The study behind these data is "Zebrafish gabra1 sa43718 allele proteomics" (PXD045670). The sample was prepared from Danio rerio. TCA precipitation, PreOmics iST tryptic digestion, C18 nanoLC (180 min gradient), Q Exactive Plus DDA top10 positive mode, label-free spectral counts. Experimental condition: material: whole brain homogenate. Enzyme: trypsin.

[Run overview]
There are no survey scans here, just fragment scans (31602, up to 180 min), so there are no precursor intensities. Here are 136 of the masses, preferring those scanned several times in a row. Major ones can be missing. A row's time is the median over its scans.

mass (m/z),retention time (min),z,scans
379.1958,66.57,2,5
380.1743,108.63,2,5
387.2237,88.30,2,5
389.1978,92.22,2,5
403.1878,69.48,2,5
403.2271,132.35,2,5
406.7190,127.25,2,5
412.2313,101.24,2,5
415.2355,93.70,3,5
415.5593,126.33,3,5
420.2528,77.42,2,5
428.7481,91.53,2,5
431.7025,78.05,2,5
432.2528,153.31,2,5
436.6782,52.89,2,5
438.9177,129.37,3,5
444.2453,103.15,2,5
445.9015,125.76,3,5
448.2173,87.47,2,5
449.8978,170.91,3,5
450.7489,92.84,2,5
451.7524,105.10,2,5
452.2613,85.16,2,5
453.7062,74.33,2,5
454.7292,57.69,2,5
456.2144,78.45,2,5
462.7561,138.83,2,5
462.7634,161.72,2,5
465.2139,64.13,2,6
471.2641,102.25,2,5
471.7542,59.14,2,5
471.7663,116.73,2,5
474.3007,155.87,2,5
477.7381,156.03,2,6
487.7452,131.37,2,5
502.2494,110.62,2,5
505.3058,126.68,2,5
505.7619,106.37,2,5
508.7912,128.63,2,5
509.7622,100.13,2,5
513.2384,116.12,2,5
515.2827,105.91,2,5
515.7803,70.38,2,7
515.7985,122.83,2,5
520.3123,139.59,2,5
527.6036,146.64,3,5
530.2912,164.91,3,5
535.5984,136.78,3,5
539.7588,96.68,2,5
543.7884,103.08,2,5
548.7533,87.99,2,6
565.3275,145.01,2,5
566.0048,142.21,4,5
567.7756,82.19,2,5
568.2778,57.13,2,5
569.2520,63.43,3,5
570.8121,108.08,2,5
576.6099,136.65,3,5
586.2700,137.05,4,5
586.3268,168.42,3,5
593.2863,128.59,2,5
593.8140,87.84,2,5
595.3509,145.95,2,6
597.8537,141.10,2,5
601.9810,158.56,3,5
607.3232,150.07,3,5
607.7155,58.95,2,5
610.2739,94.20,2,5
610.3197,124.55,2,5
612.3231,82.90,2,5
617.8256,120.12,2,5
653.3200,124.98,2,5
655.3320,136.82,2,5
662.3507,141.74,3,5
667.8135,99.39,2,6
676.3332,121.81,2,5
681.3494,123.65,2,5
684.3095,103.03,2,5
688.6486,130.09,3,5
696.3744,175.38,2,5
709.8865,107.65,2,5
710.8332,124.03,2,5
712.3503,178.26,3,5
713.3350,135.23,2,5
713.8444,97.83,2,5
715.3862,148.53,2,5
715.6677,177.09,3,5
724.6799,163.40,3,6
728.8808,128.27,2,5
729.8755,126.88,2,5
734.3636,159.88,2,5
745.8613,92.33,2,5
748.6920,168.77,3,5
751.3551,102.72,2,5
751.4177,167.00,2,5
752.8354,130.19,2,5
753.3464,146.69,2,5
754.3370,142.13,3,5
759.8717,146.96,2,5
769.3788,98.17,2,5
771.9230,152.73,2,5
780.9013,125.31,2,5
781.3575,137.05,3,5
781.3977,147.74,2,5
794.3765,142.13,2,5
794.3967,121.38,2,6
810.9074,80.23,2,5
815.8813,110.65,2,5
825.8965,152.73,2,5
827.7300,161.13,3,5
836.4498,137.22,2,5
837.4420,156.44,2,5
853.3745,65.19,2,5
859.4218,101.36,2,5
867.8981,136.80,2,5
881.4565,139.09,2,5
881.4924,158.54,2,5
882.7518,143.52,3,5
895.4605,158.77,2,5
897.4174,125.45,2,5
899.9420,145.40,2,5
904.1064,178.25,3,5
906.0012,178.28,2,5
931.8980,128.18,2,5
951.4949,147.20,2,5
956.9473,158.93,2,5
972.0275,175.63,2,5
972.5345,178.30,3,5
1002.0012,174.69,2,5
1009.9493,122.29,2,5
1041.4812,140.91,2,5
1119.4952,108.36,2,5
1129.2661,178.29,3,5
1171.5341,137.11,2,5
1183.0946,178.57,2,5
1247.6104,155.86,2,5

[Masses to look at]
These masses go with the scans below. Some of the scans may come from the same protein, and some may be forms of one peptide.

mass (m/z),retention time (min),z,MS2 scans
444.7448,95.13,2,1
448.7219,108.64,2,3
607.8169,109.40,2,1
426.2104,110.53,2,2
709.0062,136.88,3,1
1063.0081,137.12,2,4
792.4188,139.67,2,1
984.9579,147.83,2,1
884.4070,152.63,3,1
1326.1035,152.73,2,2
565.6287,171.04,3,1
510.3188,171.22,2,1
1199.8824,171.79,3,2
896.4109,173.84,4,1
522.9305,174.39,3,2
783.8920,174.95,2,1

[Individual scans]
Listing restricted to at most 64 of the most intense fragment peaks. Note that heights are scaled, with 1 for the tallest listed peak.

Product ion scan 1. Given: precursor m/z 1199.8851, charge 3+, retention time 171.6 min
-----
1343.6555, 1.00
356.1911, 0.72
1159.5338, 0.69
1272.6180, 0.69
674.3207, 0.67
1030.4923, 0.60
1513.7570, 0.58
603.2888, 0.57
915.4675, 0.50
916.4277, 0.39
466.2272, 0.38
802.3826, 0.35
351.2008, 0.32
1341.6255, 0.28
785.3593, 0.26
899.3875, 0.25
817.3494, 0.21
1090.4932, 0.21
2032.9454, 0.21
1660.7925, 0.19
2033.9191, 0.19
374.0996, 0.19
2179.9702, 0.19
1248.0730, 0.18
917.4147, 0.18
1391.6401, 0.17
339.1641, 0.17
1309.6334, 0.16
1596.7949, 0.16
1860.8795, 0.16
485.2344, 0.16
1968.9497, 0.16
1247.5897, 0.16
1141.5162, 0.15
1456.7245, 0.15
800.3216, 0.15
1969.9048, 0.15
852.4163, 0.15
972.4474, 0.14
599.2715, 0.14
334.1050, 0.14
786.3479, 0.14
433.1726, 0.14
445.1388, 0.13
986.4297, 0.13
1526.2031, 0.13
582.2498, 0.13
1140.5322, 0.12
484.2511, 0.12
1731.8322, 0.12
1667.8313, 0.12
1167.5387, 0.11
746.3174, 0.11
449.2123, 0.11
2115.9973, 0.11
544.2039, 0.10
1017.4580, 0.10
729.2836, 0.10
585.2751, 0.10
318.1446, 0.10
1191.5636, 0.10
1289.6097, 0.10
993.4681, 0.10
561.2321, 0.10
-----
What each peak is: 351.2008 is y3; 466.2272 is y4; 603.2888 is y5; 674.3207 is y6; 802.3826 is y7; 915.4675 is y8; 1030.4923 is y9; 1159.5338 is y10; 1272.6180 is y11; 1343.6555 is y12; 1456.7245 is y13; 1513.7570 is y14; 1660.7925 is y15; 1731.8322 is y16; 1860.8795 is y17; 2032.9454 is y19; 2179.9702 is y20; 1090.4932 is y20 2+; 1247.5897 is y24 2+; 1341.6255 is y26 2+; 356.1911 is b3; 484.2511 is b4; 599.2715 is b5; 746.3174 is b6; 817.3494 is b7; 916.4277 is b8; 585.2751 is y5-H2O; 785.3593 is y7-NH3; 1141.5162 is y10-H2O; 1596.7949 is y15-CH4SO; 1667.8313 is y16-CH4SO; 2115.9973 is y20-CH4SO; 339.1641 is b3-NH3; 582.2498 is b5-NH3; 729.2836 is b6-NH3; 800.3216 is b7-NH3; 852.4163 is b8-CH4SO; 899.3875 is b8-NH3; 986.4297 is b9-NH3; 318.1446 is internal-M[Oxidation]AV; 334.1050 is internal-DM[Oxidation]A; 433.1726 is internal-DM[Oxidation]AV; 485.2344 is internal-QLQD
Best hit: NQLQDM[Oxidation]AVSTGGTVFGDEAM[Oxidation]GLALEDIQAHDFGK [very strong, 98%]

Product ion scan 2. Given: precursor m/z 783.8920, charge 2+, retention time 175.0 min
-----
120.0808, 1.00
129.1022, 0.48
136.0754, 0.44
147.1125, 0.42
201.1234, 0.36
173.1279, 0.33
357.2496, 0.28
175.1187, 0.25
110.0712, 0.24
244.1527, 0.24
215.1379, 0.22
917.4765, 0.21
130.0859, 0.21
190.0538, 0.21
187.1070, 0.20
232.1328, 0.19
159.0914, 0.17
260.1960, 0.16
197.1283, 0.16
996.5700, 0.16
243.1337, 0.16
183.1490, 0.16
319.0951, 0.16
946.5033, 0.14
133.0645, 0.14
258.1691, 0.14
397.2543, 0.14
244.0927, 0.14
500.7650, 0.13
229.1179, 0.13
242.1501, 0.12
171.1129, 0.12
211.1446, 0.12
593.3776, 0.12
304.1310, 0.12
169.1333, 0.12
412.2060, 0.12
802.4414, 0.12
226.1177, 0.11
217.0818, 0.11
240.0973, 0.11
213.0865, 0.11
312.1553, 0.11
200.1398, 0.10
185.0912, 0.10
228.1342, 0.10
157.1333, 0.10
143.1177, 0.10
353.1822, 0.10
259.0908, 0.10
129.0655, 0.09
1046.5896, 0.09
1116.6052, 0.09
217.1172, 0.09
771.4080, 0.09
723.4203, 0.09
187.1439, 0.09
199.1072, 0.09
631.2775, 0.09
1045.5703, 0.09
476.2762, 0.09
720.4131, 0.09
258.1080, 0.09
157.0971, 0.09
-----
What each peak is: 147.1125 is y1; 260.1960 is y2; 476.2762 is y4; 946.5033 is y8; 1045.5703 is y9; 1116.6052 is y10; 157.0971 is b2; 304.1310 is b3; 130.0859 is y1-NH3; 129.1022 is a2
Best hit: GVM[Oxidation]M[Oxidation]AVEEVISELK [very strong, 99%]

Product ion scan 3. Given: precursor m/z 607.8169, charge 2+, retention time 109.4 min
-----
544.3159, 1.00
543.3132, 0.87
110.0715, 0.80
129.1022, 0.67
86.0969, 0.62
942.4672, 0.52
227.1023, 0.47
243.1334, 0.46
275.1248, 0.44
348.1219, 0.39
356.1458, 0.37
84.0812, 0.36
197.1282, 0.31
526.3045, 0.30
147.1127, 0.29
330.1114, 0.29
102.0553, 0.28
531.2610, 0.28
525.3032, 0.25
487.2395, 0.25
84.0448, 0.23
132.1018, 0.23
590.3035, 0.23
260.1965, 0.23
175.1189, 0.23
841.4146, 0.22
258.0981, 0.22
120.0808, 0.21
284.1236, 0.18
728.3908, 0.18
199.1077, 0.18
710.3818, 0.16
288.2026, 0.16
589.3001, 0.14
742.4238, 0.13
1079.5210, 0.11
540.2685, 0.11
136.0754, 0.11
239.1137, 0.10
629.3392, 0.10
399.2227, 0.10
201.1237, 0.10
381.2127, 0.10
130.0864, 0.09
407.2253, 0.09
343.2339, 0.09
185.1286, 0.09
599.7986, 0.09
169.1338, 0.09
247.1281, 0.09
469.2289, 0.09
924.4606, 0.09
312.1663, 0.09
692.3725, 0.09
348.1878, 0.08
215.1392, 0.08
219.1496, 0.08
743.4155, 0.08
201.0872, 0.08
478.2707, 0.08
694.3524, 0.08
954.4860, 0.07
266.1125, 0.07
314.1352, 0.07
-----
What each peak is: 132.1018 is y1; 487.2395 is y4; 526.3045 is b5; 728.3908 is b7; 954.4860 is b9; 243.1334 is y2-H2O; 469.2289 is y4-H2O; 312.1663 is b3-H2O; 710.3818 is b7-H2O; 84.0448 is E-H2O immonium; 84.0812 is K-NH3 immonium; 86.0969 is L/I immonium; 102.0553 is E immonium
Best hit: NSKPVTTPEEI [moderate, 75%]

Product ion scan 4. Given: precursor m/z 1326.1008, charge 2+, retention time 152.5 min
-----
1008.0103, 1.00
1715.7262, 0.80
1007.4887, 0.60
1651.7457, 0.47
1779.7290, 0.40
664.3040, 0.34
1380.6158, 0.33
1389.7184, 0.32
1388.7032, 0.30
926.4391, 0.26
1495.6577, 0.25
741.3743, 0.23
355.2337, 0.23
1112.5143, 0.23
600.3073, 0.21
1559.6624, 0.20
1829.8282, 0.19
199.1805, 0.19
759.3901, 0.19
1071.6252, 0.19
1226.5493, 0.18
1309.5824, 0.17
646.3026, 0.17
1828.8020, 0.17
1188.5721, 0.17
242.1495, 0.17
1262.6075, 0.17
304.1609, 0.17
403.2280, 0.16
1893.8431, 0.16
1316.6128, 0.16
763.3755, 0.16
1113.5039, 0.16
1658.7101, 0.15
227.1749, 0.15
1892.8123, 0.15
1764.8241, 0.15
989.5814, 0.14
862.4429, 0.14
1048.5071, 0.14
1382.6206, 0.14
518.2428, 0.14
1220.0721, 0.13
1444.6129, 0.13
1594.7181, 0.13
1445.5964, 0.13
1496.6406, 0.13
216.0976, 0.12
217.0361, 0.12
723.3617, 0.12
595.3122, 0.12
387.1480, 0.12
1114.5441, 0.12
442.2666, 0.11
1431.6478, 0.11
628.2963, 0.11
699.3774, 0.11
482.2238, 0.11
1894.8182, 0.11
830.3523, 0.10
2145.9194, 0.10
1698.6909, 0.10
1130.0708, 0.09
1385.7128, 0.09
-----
What each peak is: 304.1609 is y2; 403.2280 is y3; 664.3040 is y5; 763.3755 is y6; 926.4391 is y7; 1112.5143 is y9; 1226.5493 is y10; 1444.6129 is y12; 1559.6624 is y13; 1779.7290 is y15; 1892.8123 is y16; 227.1749 is b2; 355.2337 is b3; 442.2666 is b4; 759.3901 is b7; 600.3073 is y5-CH4SO; 646.3026 is y5-H2O; 699.3774 is y6-CH4SO; 862.4429 is y7-CH4SO; 1048.5071 is y9-CH4SO; 1309.5824 is y11-CH4SO; 1380.6158 is y12-CH4SO; 1658.7101 is y14-CH4SO; 1715.7262 is y15-CH4SO; 741.3743 is b7-H2O; 199.1805 is a2
Best hit: ILQSSTEIGYDAM[Oxidation]NGEYVNM[Oxidation]VER [very strong, 99%]

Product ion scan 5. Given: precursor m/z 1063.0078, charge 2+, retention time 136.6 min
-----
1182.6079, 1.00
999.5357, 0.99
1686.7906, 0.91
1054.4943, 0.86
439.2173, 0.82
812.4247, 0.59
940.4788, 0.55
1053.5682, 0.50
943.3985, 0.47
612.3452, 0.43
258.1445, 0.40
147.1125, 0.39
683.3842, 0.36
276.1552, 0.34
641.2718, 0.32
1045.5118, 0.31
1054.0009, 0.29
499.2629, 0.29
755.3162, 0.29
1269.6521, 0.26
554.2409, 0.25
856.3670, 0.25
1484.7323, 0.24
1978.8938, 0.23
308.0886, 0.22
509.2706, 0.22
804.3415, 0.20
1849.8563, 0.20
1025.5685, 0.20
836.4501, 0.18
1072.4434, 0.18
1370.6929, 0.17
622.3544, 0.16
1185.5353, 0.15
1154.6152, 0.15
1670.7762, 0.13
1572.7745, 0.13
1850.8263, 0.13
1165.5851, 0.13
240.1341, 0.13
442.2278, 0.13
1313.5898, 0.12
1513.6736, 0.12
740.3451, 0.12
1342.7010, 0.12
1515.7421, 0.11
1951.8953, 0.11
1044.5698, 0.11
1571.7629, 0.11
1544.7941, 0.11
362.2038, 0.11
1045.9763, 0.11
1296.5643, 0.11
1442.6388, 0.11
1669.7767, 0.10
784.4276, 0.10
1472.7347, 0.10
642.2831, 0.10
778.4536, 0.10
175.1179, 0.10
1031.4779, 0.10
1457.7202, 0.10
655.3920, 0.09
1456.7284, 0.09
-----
What each peak is: 147.1125 is y1; 276.1552 is y2; 439.2173 is y3; 554.2409 is y4; 641.2718 is y5; 755.3162 is y6; 856.3670 is y7; 943.3985 is y8; 1072.4434 is y9; 1185.5353 is y10; 1313.5898 is y11; 1442.6388 is y12; 1513.6736 is y13; 499.2629 is b4; 612.3452 is b5; 683.3842 is b6; 812.4247 is b7; 940.4788 is b8; 1053.5682 is b9; 1182.6079 is b10; 1269.6521 is b11; 1370.6929 is b12; 1484.7323 is b13; 1571.7629 is b14; 1686.7906 is b15; 1849.8563 is b16; 1978.8938 is b17; 258.1445 is y2-H2O; 1296.5643 is y11-NH3; 1951.8953 is y17-NH3; 1165.5851 is b10-NH3; 1669.7767 is b15-NH3; 655.3920 is a6; 784.4276 is a7; 1025.5685 is a9; 1154.6152 is a10; 1342.7010 is a12; 1456.7284 is a13; 1054.0009 is precursor-H2O 2+; 1054.4943 is precursor-NH3 2+; 442.2278 is internal-IAEQ; 1457.7202 is a13 13C; 1572.7745 is b14 13C; 1670.7762 is b15-NH3 13C
Best hit: RVNEIAEQLESTNSDYEK [very strong, 99%]

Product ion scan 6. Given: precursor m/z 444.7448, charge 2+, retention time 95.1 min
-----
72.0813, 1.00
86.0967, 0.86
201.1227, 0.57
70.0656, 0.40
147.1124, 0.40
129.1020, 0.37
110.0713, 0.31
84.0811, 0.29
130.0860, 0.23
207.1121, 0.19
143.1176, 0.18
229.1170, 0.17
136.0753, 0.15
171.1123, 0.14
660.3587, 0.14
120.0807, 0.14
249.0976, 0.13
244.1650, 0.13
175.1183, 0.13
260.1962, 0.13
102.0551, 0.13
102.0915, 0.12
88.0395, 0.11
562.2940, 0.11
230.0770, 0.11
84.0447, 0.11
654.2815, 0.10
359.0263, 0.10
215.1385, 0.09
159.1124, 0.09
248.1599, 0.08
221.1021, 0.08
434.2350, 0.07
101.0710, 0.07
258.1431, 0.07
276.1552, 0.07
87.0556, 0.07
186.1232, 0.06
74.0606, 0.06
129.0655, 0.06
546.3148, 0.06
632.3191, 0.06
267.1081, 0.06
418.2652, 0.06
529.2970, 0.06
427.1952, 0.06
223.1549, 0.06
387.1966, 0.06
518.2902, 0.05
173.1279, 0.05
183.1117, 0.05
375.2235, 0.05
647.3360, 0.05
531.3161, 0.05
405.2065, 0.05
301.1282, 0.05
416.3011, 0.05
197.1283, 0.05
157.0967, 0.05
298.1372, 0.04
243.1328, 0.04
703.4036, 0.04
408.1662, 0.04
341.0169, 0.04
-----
What each peak is: 147.1124 is y1; 248.1599 is y2; 418.2652 is y4; 230.0770 is b2; 129.1020 is y1-H2O; 130.0860 is y1-NH3; 201.1227 is y4-NH3 2+; 529.2970 is y5-NH3; 88.0395 is a1; 74.0606 is T immonium; 84.0447 is Q-NH3 immonium; 84.0811 is K-NH3 immonium; 86.0967 is L/I immonium; 87.0556 is N immonium; 101.0710 is Q immonium
Best hit: DNIQGITK [moderate, 75%]

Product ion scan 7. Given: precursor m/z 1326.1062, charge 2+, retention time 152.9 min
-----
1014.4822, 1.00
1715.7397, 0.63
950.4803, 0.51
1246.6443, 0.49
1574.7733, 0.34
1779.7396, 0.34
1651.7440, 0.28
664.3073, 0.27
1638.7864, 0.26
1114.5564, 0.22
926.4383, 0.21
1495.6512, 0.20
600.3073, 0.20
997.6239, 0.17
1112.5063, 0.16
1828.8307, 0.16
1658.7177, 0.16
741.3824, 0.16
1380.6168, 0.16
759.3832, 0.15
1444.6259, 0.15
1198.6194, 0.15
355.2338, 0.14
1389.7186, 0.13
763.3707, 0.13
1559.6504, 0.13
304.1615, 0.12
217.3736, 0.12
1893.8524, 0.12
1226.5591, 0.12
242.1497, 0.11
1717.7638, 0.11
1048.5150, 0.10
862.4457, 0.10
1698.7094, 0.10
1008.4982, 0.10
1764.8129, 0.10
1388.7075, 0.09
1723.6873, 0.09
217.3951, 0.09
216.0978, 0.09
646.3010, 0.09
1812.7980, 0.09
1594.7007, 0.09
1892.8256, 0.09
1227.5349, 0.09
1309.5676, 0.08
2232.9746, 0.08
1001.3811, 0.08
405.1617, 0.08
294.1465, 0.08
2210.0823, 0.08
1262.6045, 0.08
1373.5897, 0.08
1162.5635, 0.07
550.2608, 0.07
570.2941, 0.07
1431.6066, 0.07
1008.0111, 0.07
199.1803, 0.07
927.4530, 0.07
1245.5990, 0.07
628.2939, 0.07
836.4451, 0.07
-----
Same precursor as scan 4 and at about the same time. The peaks in common include scan 4's y6, y7, y9, y10, y12, y13, y15 and y16.
What each peak is: 304.1615 is y2; 550.2608 is y4; 664.3073 is y5; 763.3707 is y6; 926.4383 is y7; 1112.5063 is y9; 1226.5591 is y10; 1373.5897 is y11; 1444.6259 is y12; 1559.6504 is y13; 1779.7396 is y15; 1892.8256 is y16; 355.2338 is b3; 759.3832 is b7; 600.3073 is y5-CH4SO; 646.3010 is y5-H2O; 862.4457 is y7-CH4SO; 1380.6168 is y12-CH4SO; 1495.6512 is y13-CH4SO; 1658.7177 is y14-CH4SO; 1715.7397 is y15-CH4SO; 1828.8307 is y16-CH4SO; 2232.9746 is y20-CH4SO; 741.3824 is b7-H2O; 199.1803 is a2; 405.1617 is internal-SSTE
Best hit: ILQSSTEIGYDAM[Oxidation]NGEYVNM[Oxidation]VER [very strong, 99%]

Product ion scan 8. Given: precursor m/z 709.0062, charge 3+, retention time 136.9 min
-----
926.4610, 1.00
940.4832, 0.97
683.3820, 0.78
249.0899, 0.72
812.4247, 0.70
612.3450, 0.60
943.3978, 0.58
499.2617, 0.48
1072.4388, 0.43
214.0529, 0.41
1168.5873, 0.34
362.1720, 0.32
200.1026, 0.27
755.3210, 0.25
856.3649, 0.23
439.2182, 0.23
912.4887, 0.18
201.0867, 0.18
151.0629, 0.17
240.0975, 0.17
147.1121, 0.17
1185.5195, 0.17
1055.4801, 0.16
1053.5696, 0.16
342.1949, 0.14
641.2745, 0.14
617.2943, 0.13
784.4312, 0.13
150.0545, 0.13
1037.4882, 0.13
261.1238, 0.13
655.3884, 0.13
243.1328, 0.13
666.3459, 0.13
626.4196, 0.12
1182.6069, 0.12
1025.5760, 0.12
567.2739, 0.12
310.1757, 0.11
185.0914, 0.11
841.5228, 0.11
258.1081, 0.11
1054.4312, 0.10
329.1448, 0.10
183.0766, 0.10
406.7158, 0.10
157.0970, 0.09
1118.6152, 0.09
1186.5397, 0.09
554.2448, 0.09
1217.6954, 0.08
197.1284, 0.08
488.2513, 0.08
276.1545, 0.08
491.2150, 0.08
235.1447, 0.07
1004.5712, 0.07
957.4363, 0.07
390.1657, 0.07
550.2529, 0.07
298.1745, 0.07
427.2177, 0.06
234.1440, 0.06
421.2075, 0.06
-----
Same neutral mass as scan 5, at another charge and at about the same time. The peaks in common include scan 5's y3, y4, y5, y6, y7, y8, y9 and y10.
What each peak is: 147.1121 is y1; 276.1545 is y2; 439.2182 is y3; 554.2448 is y4; 641.2745 is y5; 755.3210 is y6; 856.3649 is y7; 943.3978 is y8; 1072.4388 is y9; 1185.5195 is y10; 499.2617 is b4; 612.3450 is b5; 683.3820 is b6; 342.1949 is b6 2+; 812.4247 is b7; 406.7158 is b7 2+; 940.4832 is b8; 1053.5696 is b9; 1182.6069 is b10; 421.2075 is y3-H2O; 1054.4312 is y9-H2O; 655.3884 is a6; 784.4312 is a7; 912.4887 is a8; 1025.5760 is a9; 183.0766 is internal-AE-H2O; 201.0867 is internal-AE; 240.0975 is internal-EQ-H2O; 243.1328 is internal-EI; 258.1081 is internal-EQ; 329.1448 is internal-AEQ
Best hit: RVNEIAEQLESTNSDYEK [very strong, 99%]
Likely interfering peptide: TM[Oxidation]LEPYVQEYK [z=2] - 249.0899 is b2; 310.1757 is y2; 362.1720 is b3; 491.2150 is b4; 567.2739 is y4; 666.3459 is y5; 926.4610 is y7; 1168.5873 is y9

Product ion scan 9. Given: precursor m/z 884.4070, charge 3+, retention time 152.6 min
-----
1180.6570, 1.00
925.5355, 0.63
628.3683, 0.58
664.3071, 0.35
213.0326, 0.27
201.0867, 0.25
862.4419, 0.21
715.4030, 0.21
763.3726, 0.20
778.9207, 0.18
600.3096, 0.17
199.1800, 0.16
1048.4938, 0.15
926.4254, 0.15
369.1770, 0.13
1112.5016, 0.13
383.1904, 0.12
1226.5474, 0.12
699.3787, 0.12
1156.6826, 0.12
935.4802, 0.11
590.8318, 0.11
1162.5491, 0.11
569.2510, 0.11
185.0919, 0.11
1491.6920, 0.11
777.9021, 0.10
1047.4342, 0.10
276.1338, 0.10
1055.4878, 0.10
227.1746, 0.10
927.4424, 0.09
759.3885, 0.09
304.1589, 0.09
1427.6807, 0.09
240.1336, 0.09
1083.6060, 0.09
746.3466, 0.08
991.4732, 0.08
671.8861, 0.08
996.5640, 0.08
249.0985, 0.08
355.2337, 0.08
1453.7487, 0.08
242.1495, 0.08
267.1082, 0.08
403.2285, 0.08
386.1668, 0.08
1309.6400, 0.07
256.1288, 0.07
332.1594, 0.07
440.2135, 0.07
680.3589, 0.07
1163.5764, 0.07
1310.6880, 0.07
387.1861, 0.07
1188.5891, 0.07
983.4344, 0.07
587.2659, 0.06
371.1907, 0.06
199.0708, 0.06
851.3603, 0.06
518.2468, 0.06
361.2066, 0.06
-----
The same neutral mass as scan 7, in a different charge state and at about the same time. The peaks in common include that scan's b3, b7, y2, y5, y6, y7, y9 and y10.
What each peak is: 304.1589 is y2; 403.2285 is y3; 664.3071 is y5; 763.3726 is y6; 926.4254 is y7; 1055.4878 is y8; 1112.5016 is y9; 1226.5474 is y10; 227.1746 is b2; 355.2337 is b3; 759.3885 is b7; 600.3096 is y5-CH4SO; 699.3787 is y6-CH4SO; 746.3466 is y6-NH3; 862.4419 is y7-CH4SO; 1162.5491 is y10-CH4SO; 199.1800 is a2
Best hit: ILQSSTEIGYDAM[Oxidation]NGEYVNM[Oxidation]VER [very strong, 99%]
Likely interfering peptide: AELGSEPSAPLSPGLDVK [z=2] - 201.0867 is b2; 361.2066 is y3; 371.1907 is b4; 587.2659 is b6; 628.3683 is y6; 925.5355 is y9; 996.5640 is y10; 1083.6060 is y11; 1180.6570 is y12; 1453.7487 is y15

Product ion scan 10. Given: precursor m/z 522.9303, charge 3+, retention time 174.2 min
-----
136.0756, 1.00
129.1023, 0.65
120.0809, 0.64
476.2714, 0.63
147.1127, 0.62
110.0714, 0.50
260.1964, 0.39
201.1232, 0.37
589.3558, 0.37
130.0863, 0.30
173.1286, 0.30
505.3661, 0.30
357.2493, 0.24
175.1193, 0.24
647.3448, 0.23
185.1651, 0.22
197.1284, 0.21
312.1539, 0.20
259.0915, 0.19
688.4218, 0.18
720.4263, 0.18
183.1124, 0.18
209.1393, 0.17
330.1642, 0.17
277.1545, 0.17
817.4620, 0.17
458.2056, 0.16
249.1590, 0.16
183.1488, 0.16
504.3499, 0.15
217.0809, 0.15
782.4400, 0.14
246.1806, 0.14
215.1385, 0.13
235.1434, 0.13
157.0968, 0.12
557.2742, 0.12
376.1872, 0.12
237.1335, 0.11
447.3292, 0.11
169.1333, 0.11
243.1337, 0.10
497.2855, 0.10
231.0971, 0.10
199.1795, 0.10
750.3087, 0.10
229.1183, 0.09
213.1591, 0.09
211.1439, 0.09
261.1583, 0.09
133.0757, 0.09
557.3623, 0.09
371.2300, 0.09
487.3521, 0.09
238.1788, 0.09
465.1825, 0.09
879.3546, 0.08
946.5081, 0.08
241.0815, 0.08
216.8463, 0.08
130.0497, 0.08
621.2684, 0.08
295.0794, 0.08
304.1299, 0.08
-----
The same neutral mass as scan 2, in a different charge state. Recurring here: scan 2's b2, b3, y1, y2, y4 and y8.
What each peak is: 147.1127 is y1; 260.1964 is y2; 476.2714 is y4; 589.3558 is y5; 688.4218 is y6; 817.4620 is y7; 946.5081 is y8; 157.0968 is b2; 304.1299 is b3; 621.2684 is b6; 750.3087 is b7; 879.3546 is b8; 130.0863 is y1-NH3; 371.2300 is y3-H2O; 458.2056 is b5-CH4SO; 557.2742 is b6-CH4SO; 129.1023 is a2; 312.1539 is internal-ISE-H2O; 330.1642 is internal-ISE; 465.1825 is internal-VM[Oxidation]M[Oxidation]A
Best hit: GVM[Oxidation]M[Oxidation]AVEEVISELK [very strong, 99%]

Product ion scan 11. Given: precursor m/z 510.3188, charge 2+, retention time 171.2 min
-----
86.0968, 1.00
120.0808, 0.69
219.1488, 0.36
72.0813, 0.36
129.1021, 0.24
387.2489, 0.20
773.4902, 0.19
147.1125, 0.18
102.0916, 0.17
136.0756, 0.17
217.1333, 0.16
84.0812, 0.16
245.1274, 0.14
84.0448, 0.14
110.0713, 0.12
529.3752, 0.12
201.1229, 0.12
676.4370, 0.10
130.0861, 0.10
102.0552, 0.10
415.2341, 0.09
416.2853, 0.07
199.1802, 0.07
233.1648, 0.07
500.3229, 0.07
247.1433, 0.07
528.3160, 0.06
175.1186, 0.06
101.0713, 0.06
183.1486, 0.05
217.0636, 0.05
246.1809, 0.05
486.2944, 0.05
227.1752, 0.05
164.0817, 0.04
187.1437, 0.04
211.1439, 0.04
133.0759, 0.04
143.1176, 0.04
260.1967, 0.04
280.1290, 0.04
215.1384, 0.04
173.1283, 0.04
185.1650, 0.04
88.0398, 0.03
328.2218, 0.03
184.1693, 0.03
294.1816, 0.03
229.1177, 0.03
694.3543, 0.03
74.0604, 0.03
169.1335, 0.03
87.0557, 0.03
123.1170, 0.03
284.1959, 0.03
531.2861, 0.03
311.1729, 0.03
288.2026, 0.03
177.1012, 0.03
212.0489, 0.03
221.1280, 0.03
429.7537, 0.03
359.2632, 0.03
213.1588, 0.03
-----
What each peak is: 147.1125 is y1; 246.1809 is y2; 359.2632 is y3; 416.2853 is y4; 529.3752 is y5; 676.4370 is y6; 773.4902 is y7; 387.2489 is y7 2+; 247.1433 is b2; 129.1021 is y1-H2O; 130.0861 is y1-NH3; 219.1488 is a2; 185.1650 is internal-LV-CO; 213.1588 is internal-LV; 217.1333 is internal-PF-CO; 245.1274 is internal-PF; 284.1959 is internal-IGL; 415.2341 is internal-PFIG; 528.3160 is internal-PFIGL; 72.0813 is V immonium; 84.0812 is K-NH3 immonium; 86.0968 is L/I immonium; 120.0808 is F immonium
Best hit: FVPFIGLVK [very strong, 99%]

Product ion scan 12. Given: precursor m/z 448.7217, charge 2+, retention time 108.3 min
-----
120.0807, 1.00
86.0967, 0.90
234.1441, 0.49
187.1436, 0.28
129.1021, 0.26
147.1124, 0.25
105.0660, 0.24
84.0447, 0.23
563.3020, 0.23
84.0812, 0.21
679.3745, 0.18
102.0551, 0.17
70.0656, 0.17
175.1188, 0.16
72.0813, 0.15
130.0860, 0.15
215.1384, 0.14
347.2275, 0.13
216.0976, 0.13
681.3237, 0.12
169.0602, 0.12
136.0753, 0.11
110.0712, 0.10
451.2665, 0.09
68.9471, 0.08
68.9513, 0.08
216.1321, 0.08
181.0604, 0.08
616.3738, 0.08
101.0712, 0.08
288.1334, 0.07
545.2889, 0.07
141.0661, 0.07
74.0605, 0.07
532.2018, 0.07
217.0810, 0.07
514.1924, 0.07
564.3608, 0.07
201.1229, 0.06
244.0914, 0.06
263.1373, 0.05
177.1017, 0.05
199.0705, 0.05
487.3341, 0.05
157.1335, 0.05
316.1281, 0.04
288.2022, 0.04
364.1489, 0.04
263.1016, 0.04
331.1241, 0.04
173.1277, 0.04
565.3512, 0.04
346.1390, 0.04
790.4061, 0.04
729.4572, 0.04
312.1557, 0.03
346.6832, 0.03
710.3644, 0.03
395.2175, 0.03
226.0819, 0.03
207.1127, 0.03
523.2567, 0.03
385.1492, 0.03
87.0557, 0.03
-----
What each peak is: 147.1124 is y1; 234.1441 is y2; 347.2275 is y3; 563.3020 is y5; 710.3644 is y6; 129.1021 is y1-H2O; 130.0860 is y1-NH3; 216.1321 is y2-H2O; 545.2889 is y5-H2O; 346.6832 is y6-H2O 2+; 169.0602 is b2-H2O; 316.1281 is b3-H2O; 532.2018 is b5-H2O; 102.0551 is a1; 173.1277 is internal-IS-CO; 187.1436 is internal-TI-CO; 199.0705 is internal-DT-H2O; 201.1229 is internal-IS; 215.1384 is internal-TI; 217.0810 is internal-DT; 263.1016 is internal-FD; 346.1390 is internal-FDT-H2O; 364.1489 is internal-FDT; 74.0605 is T immonium; 84.0447 is E-H2O immonium; 84.0812 is K-NH3 immonium; 86.0967 is L/I immonium; 120.0807 is F immonium
Best hit: EGFDTISK [very strong, 99%]

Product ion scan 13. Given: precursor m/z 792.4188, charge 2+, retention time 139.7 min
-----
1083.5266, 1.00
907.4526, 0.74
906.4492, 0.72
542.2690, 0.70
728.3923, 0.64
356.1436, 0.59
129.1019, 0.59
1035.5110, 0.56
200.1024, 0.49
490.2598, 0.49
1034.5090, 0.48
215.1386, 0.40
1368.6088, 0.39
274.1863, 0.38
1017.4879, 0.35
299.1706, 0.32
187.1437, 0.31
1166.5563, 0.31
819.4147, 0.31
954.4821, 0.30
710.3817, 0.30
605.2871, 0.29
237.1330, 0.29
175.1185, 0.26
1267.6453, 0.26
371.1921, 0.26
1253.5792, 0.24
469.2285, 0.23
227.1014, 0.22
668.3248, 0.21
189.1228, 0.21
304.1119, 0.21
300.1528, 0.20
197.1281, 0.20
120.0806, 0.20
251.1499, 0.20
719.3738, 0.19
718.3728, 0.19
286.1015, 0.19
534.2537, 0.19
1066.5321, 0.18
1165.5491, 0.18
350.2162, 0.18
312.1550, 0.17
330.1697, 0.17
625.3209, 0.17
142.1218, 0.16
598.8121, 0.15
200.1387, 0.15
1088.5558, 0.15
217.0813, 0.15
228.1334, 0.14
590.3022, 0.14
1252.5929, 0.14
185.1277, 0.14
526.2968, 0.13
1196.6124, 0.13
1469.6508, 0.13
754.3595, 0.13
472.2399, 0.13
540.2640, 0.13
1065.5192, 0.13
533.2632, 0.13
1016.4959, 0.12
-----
What each peak is: 189.1228 is y2; 526.2968 is b5; 728.3923 is b7; 954.4821 is b9; 1083.5266 is b10; 542.2690 is b10 2+; 1196.6124 is b11; 598.8121 is b11 2+; 1267.6453 is b12; 299.1706 is y3-H2O; 300.1528 is y3-NH3; 371.1921 is y4-NH3; 710.3817 is b7-H2O; 469.2285 is b9-NH3 2+; 1065.5192 is b10-H2O; 533.2632 is b10-H2O 2+; 590.3022 is b11-NH3 2+; 625.3209 is b12-H2O 2+; 356.1436 is internal-PEE; 540.2640 is internal-PEEIA; 668.3248 is internal-PEEIAQ
Best hit: NSKPVTTPEEIAQVA [very strong, 99%]

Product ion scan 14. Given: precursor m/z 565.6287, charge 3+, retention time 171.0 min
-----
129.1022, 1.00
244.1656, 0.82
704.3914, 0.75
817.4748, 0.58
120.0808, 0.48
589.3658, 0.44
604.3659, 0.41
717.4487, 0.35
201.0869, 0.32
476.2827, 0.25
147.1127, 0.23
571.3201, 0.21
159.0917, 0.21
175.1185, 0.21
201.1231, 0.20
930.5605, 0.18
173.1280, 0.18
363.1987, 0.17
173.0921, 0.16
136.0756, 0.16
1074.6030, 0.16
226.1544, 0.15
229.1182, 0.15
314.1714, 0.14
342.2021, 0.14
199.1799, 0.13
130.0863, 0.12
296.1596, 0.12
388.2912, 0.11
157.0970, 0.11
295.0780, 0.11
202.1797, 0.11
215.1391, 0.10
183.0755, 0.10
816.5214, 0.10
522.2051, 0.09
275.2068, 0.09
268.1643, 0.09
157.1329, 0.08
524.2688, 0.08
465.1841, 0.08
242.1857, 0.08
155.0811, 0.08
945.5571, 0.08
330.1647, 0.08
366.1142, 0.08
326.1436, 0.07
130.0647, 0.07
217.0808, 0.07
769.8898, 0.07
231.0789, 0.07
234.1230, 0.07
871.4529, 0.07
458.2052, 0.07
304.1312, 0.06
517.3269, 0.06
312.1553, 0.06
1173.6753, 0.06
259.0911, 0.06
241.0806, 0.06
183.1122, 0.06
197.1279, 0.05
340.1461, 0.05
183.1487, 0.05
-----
Against scan 2, the neutral mass is about 128.09 Da heavier. The peaks in common include scan 2's b2, b3 and y1. Moved by the same mass: scan 2's y2 to 388.2912 (y3 here), y4 to 604.3659 (y5 here), y8 to 1074.6030 (y9 here), y9 to 1173.6753 (y10 here).
What each peak is: 147.1127 is y1; 275.2068 is y2; 388.2912 is y3; 517.3269 is y4; 604.3659 is y5; 717.4487 is y6; 816.5214 is y7; 945.5571 is y8; 1074.6030 is y9; 1173.6753 is y10; 769.8898 is y13 2+; 157.0970 is b2; 304.1312 is b3; 522.2051 is b5; 130.0863 is y1-NH3; 458.2052 is b5-CH4SO; 129.1022 is a2; 312.1553 is internal-ISE-H2O; 330.1647 is internal-ISE; 342.2021 is internal-EVI; 366.1142 is internal-M[Oxidation]M[Oxidation]A; 465.1841 is internal-VM[Oxidation]M[Oxidation]A
Best hit: GVM[Oxidation]M[Oxidation]AVEEVISELKK [very strong, 99%]
Likely interfering peptide: EAILDLITSR [z=2] - 175.1185 is y1; 201.0869 is b2; 314.1714 is b3; 363.1987 is y3; 476.2827 is y4; 589.3658 is y5; 704.3914 is y6; 817.4748 is y7; 930.5605 is y8

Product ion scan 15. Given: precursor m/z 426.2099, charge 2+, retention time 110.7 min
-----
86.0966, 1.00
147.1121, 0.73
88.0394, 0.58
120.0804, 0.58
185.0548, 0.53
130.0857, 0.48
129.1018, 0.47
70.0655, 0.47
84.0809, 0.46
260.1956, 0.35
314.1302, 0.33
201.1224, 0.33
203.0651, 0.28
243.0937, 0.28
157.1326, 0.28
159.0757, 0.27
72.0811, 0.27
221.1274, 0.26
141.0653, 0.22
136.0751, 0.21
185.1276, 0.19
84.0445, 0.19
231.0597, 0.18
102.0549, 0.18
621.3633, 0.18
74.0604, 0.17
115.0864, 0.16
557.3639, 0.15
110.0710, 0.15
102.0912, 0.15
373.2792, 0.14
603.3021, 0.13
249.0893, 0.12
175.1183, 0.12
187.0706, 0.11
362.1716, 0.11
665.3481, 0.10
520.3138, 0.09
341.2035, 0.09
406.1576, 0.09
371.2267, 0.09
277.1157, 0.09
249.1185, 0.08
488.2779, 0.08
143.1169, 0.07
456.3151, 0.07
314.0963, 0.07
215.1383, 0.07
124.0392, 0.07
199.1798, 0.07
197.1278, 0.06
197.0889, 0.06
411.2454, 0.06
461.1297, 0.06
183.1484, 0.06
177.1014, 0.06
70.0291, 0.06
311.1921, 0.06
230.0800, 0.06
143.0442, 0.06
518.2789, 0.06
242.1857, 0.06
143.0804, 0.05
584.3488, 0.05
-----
What each peak is: 147.1121 is y1; 260.1956 is y2; 373.2792 is y3; 520.3138 is y4; 621.3633 is y5; 231.0597 is b2; 129.1018 is y1-H2O; 130.0857 is y1-NH3; 242.1857 is y2-H2O; 456.3151 is y4-CH4SO; 557.3639 is y5-CH4SO; 314.0963 is b3-H2O; 461.1297 is b4-H2O; 88.0394 is a1; 203.0651 is a2; 362.1716 is internal-TM[Oxidation]L; 74.0604 is T immonium; 84.0809 is K-NH3 immonium; 86.0966 is L/I immonium
Best hit: DDTM[Oxidation]LLK [strong, 90%]

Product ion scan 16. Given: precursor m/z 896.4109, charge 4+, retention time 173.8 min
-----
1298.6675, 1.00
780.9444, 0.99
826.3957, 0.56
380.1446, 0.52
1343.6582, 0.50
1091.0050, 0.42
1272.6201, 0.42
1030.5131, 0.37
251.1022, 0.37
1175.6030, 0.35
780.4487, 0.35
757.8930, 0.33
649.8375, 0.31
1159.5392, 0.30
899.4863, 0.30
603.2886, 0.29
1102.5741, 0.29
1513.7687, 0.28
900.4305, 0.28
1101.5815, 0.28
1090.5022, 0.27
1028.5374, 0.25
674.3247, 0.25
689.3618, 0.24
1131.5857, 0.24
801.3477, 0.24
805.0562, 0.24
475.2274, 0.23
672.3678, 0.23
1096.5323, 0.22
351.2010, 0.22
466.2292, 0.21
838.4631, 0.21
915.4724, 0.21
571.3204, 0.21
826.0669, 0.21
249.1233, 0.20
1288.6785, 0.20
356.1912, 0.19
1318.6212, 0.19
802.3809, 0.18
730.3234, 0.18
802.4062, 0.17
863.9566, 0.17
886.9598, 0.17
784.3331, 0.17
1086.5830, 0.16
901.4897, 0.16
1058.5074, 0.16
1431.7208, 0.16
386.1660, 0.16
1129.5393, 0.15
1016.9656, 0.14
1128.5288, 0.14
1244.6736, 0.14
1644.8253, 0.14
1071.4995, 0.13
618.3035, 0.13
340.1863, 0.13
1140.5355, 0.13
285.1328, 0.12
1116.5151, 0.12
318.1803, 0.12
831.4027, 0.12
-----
What each peak is: 351.2010 is y3; 466.2292 is y4; 603.2886 is y5; 674.3247 is y6; 802.3809 is y7; 915.4724 is y8; 1030.5131 is y9; 1159.5392 is y10; 1272.6201 is y11; 1343.6582 is y12; 1513.7687 is y14; 1016.9656 is y19 2+; 1090.5022 is y20 2+; 356.1912 is b3; 730.3234 is b6; 801.3477 is b7; 900.4305 is b8; 1058.5074 is y20-CH4SO 2+; 784.3331 is b7-NH3; 1091.0050 is y20 2+ 13C
Best hit: NQLQDMAVSTGGTVFGDEAM[Oxidation]GLALEDIQAHDFGK selected as M+1 [strong, 90%]

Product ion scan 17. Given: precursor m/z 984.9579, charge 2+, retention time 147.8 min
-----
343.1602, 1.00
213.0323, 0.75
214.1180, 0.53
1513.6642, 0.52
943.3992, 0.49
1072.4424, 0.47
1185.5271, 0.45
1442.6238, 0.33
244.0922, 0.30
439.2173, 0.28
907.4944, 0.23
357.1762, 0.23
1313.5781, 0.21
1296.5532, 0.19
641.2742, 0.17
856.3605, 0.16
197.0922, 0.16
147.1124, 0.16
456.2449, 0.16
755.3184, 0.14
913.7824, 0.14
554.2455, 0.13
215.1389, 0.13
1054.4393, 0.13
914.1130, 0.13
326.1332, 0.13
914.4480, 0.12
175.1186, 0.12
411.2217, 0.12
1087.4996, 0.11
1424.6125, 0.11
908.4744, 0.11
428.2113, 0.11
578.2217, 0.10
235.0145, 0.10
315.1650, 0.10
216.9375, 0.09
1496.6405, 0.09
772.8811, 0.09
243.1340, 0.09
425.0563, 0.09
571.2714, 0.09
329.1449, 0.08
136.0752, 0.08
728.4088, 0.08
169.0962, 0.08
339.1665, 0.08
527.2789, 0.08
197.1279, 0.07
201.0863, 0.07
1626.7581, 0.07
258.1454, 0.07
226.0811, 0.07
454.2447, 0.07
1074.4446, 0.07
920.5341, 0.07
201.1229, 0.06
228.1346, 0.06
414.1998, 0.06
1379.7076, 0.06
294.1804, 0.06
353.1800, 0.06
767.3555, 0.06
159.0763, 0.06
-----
Compared with scan 8, this peptide measures about 156.10 Da lighter. The peaks in common include scan 8's y3, y4, y5, y6, y7, y8, y9 and y10. Moved by the same mass: that scan's b4 to 343.1602 (b3 here), b5 to 456.2449 (b4 here), b6 to 527.2789 (b5 here).
What each peak is: 147.1124 is y1; 439.2173 is y3; 554.2455 is y4; 641.2742 is y5; 755.3184 is y6; 856.3605 is y7; 943.3992 is y8; 1072.4424 is y9; 1185.5271 is y10; 1313.5781 is y11; 1442.6238 is y12; 1513.6642 is y13; 1626.7581 is y14; 214.1180 is b2; 343.1602 is b3; 456.2449 is b4; 527.2789 is b5; 258.1454 is y2-H2O; 1054.4393 is y9-H2O; 1296.5532 is y11-NH3; 1424.6125 is y12-H2O; 1496.6405 is y13-NH3; 197.0922 is b2-NH3; 326.1332 is b3-NH3; 767.3555 is b7-NH3; 315.1650 is a3; 201.0863 is internal-AE; 215.1389 is internal-EI-CO; 226.0811 is internal-NE-H2O; 243.1340 is internal-EI; 244.0922 is internal-NE; 329.1449 is internal-AEQ; 339.1665 is internal-NEI-H2O; 357.1762 is internal-NEI; 428.2113 is internal-NEIA; 136.0752 is Y immonium
Best hit: VNEIAEQLESTNSDYEK [very strong, 99%]

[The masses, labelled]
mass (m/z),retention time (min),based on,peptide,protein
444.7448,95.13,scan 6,DNIQGITK (uncertain),-
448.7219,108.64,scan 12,EGFDTISK,hspd1
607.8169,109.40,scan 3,NSKPVTTPEEI (uncertain),"hspd1, if the peptide is right"
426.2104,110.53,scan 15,DDTM[Oxidation]LLK,hspd1
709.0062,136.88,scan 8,RVNEIAEQLESTNSDYEK,hspd1
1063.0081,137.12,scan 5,RVNEIAEQLESTNSDYEK,hspd1
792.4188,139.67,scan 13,NSKPVTTPEEIAQVA,hspd1
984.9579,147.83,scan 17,VNEIAEQLESTNSDYEK,hspd1
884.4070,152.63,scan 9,ILQSSTEIGYDAM[Oxidation]NGEYVNM[Oxidation]VER,hspd1
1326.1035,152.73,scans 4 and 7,ILQSSTEIGYDAM[Oxidation]NGEYVNM[Oxidation]VER,hspd1
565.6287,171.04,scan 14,GVM[Oxidation]M[Oxidation]AVEEVISELKK,hspd1
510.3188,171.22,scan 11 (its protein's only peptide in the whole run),FVPFIGLVK,si:ch211-126j24.1 (rests on one peptide)
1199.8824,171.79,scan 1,NQLQDM[Oxidation]AVSTGGTVFGDEAM[Oxidation]GLALEDIQAHDFGK,hspd1
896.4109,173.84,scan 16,NQLQDMAVSTGGTVFGDEAM[Oxidation]GLALEDIQAHDFGK selected as M+1,hspd1
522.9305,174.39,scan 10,GVM[Oxidation]M[Oxidation]AVEEVISELK,hspd1
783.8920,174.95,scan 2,GVM[Oxidation]M[Oxidation]AVEEVISELK,hspd1

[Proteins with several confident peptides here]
- Scans 1, 2, 4, 5, 7, 8, 9, 10, 12, 13, 14, 15, 16 and 17: 9 peptides of 60 kDa heat shock protein, mitochondrial (hspd1, Q803B0). These scans cover residues 126-133, 143-172, 311-344, 353-359, 370-387 and 494-516 of its 575 residues. Scan 3 may belong here too.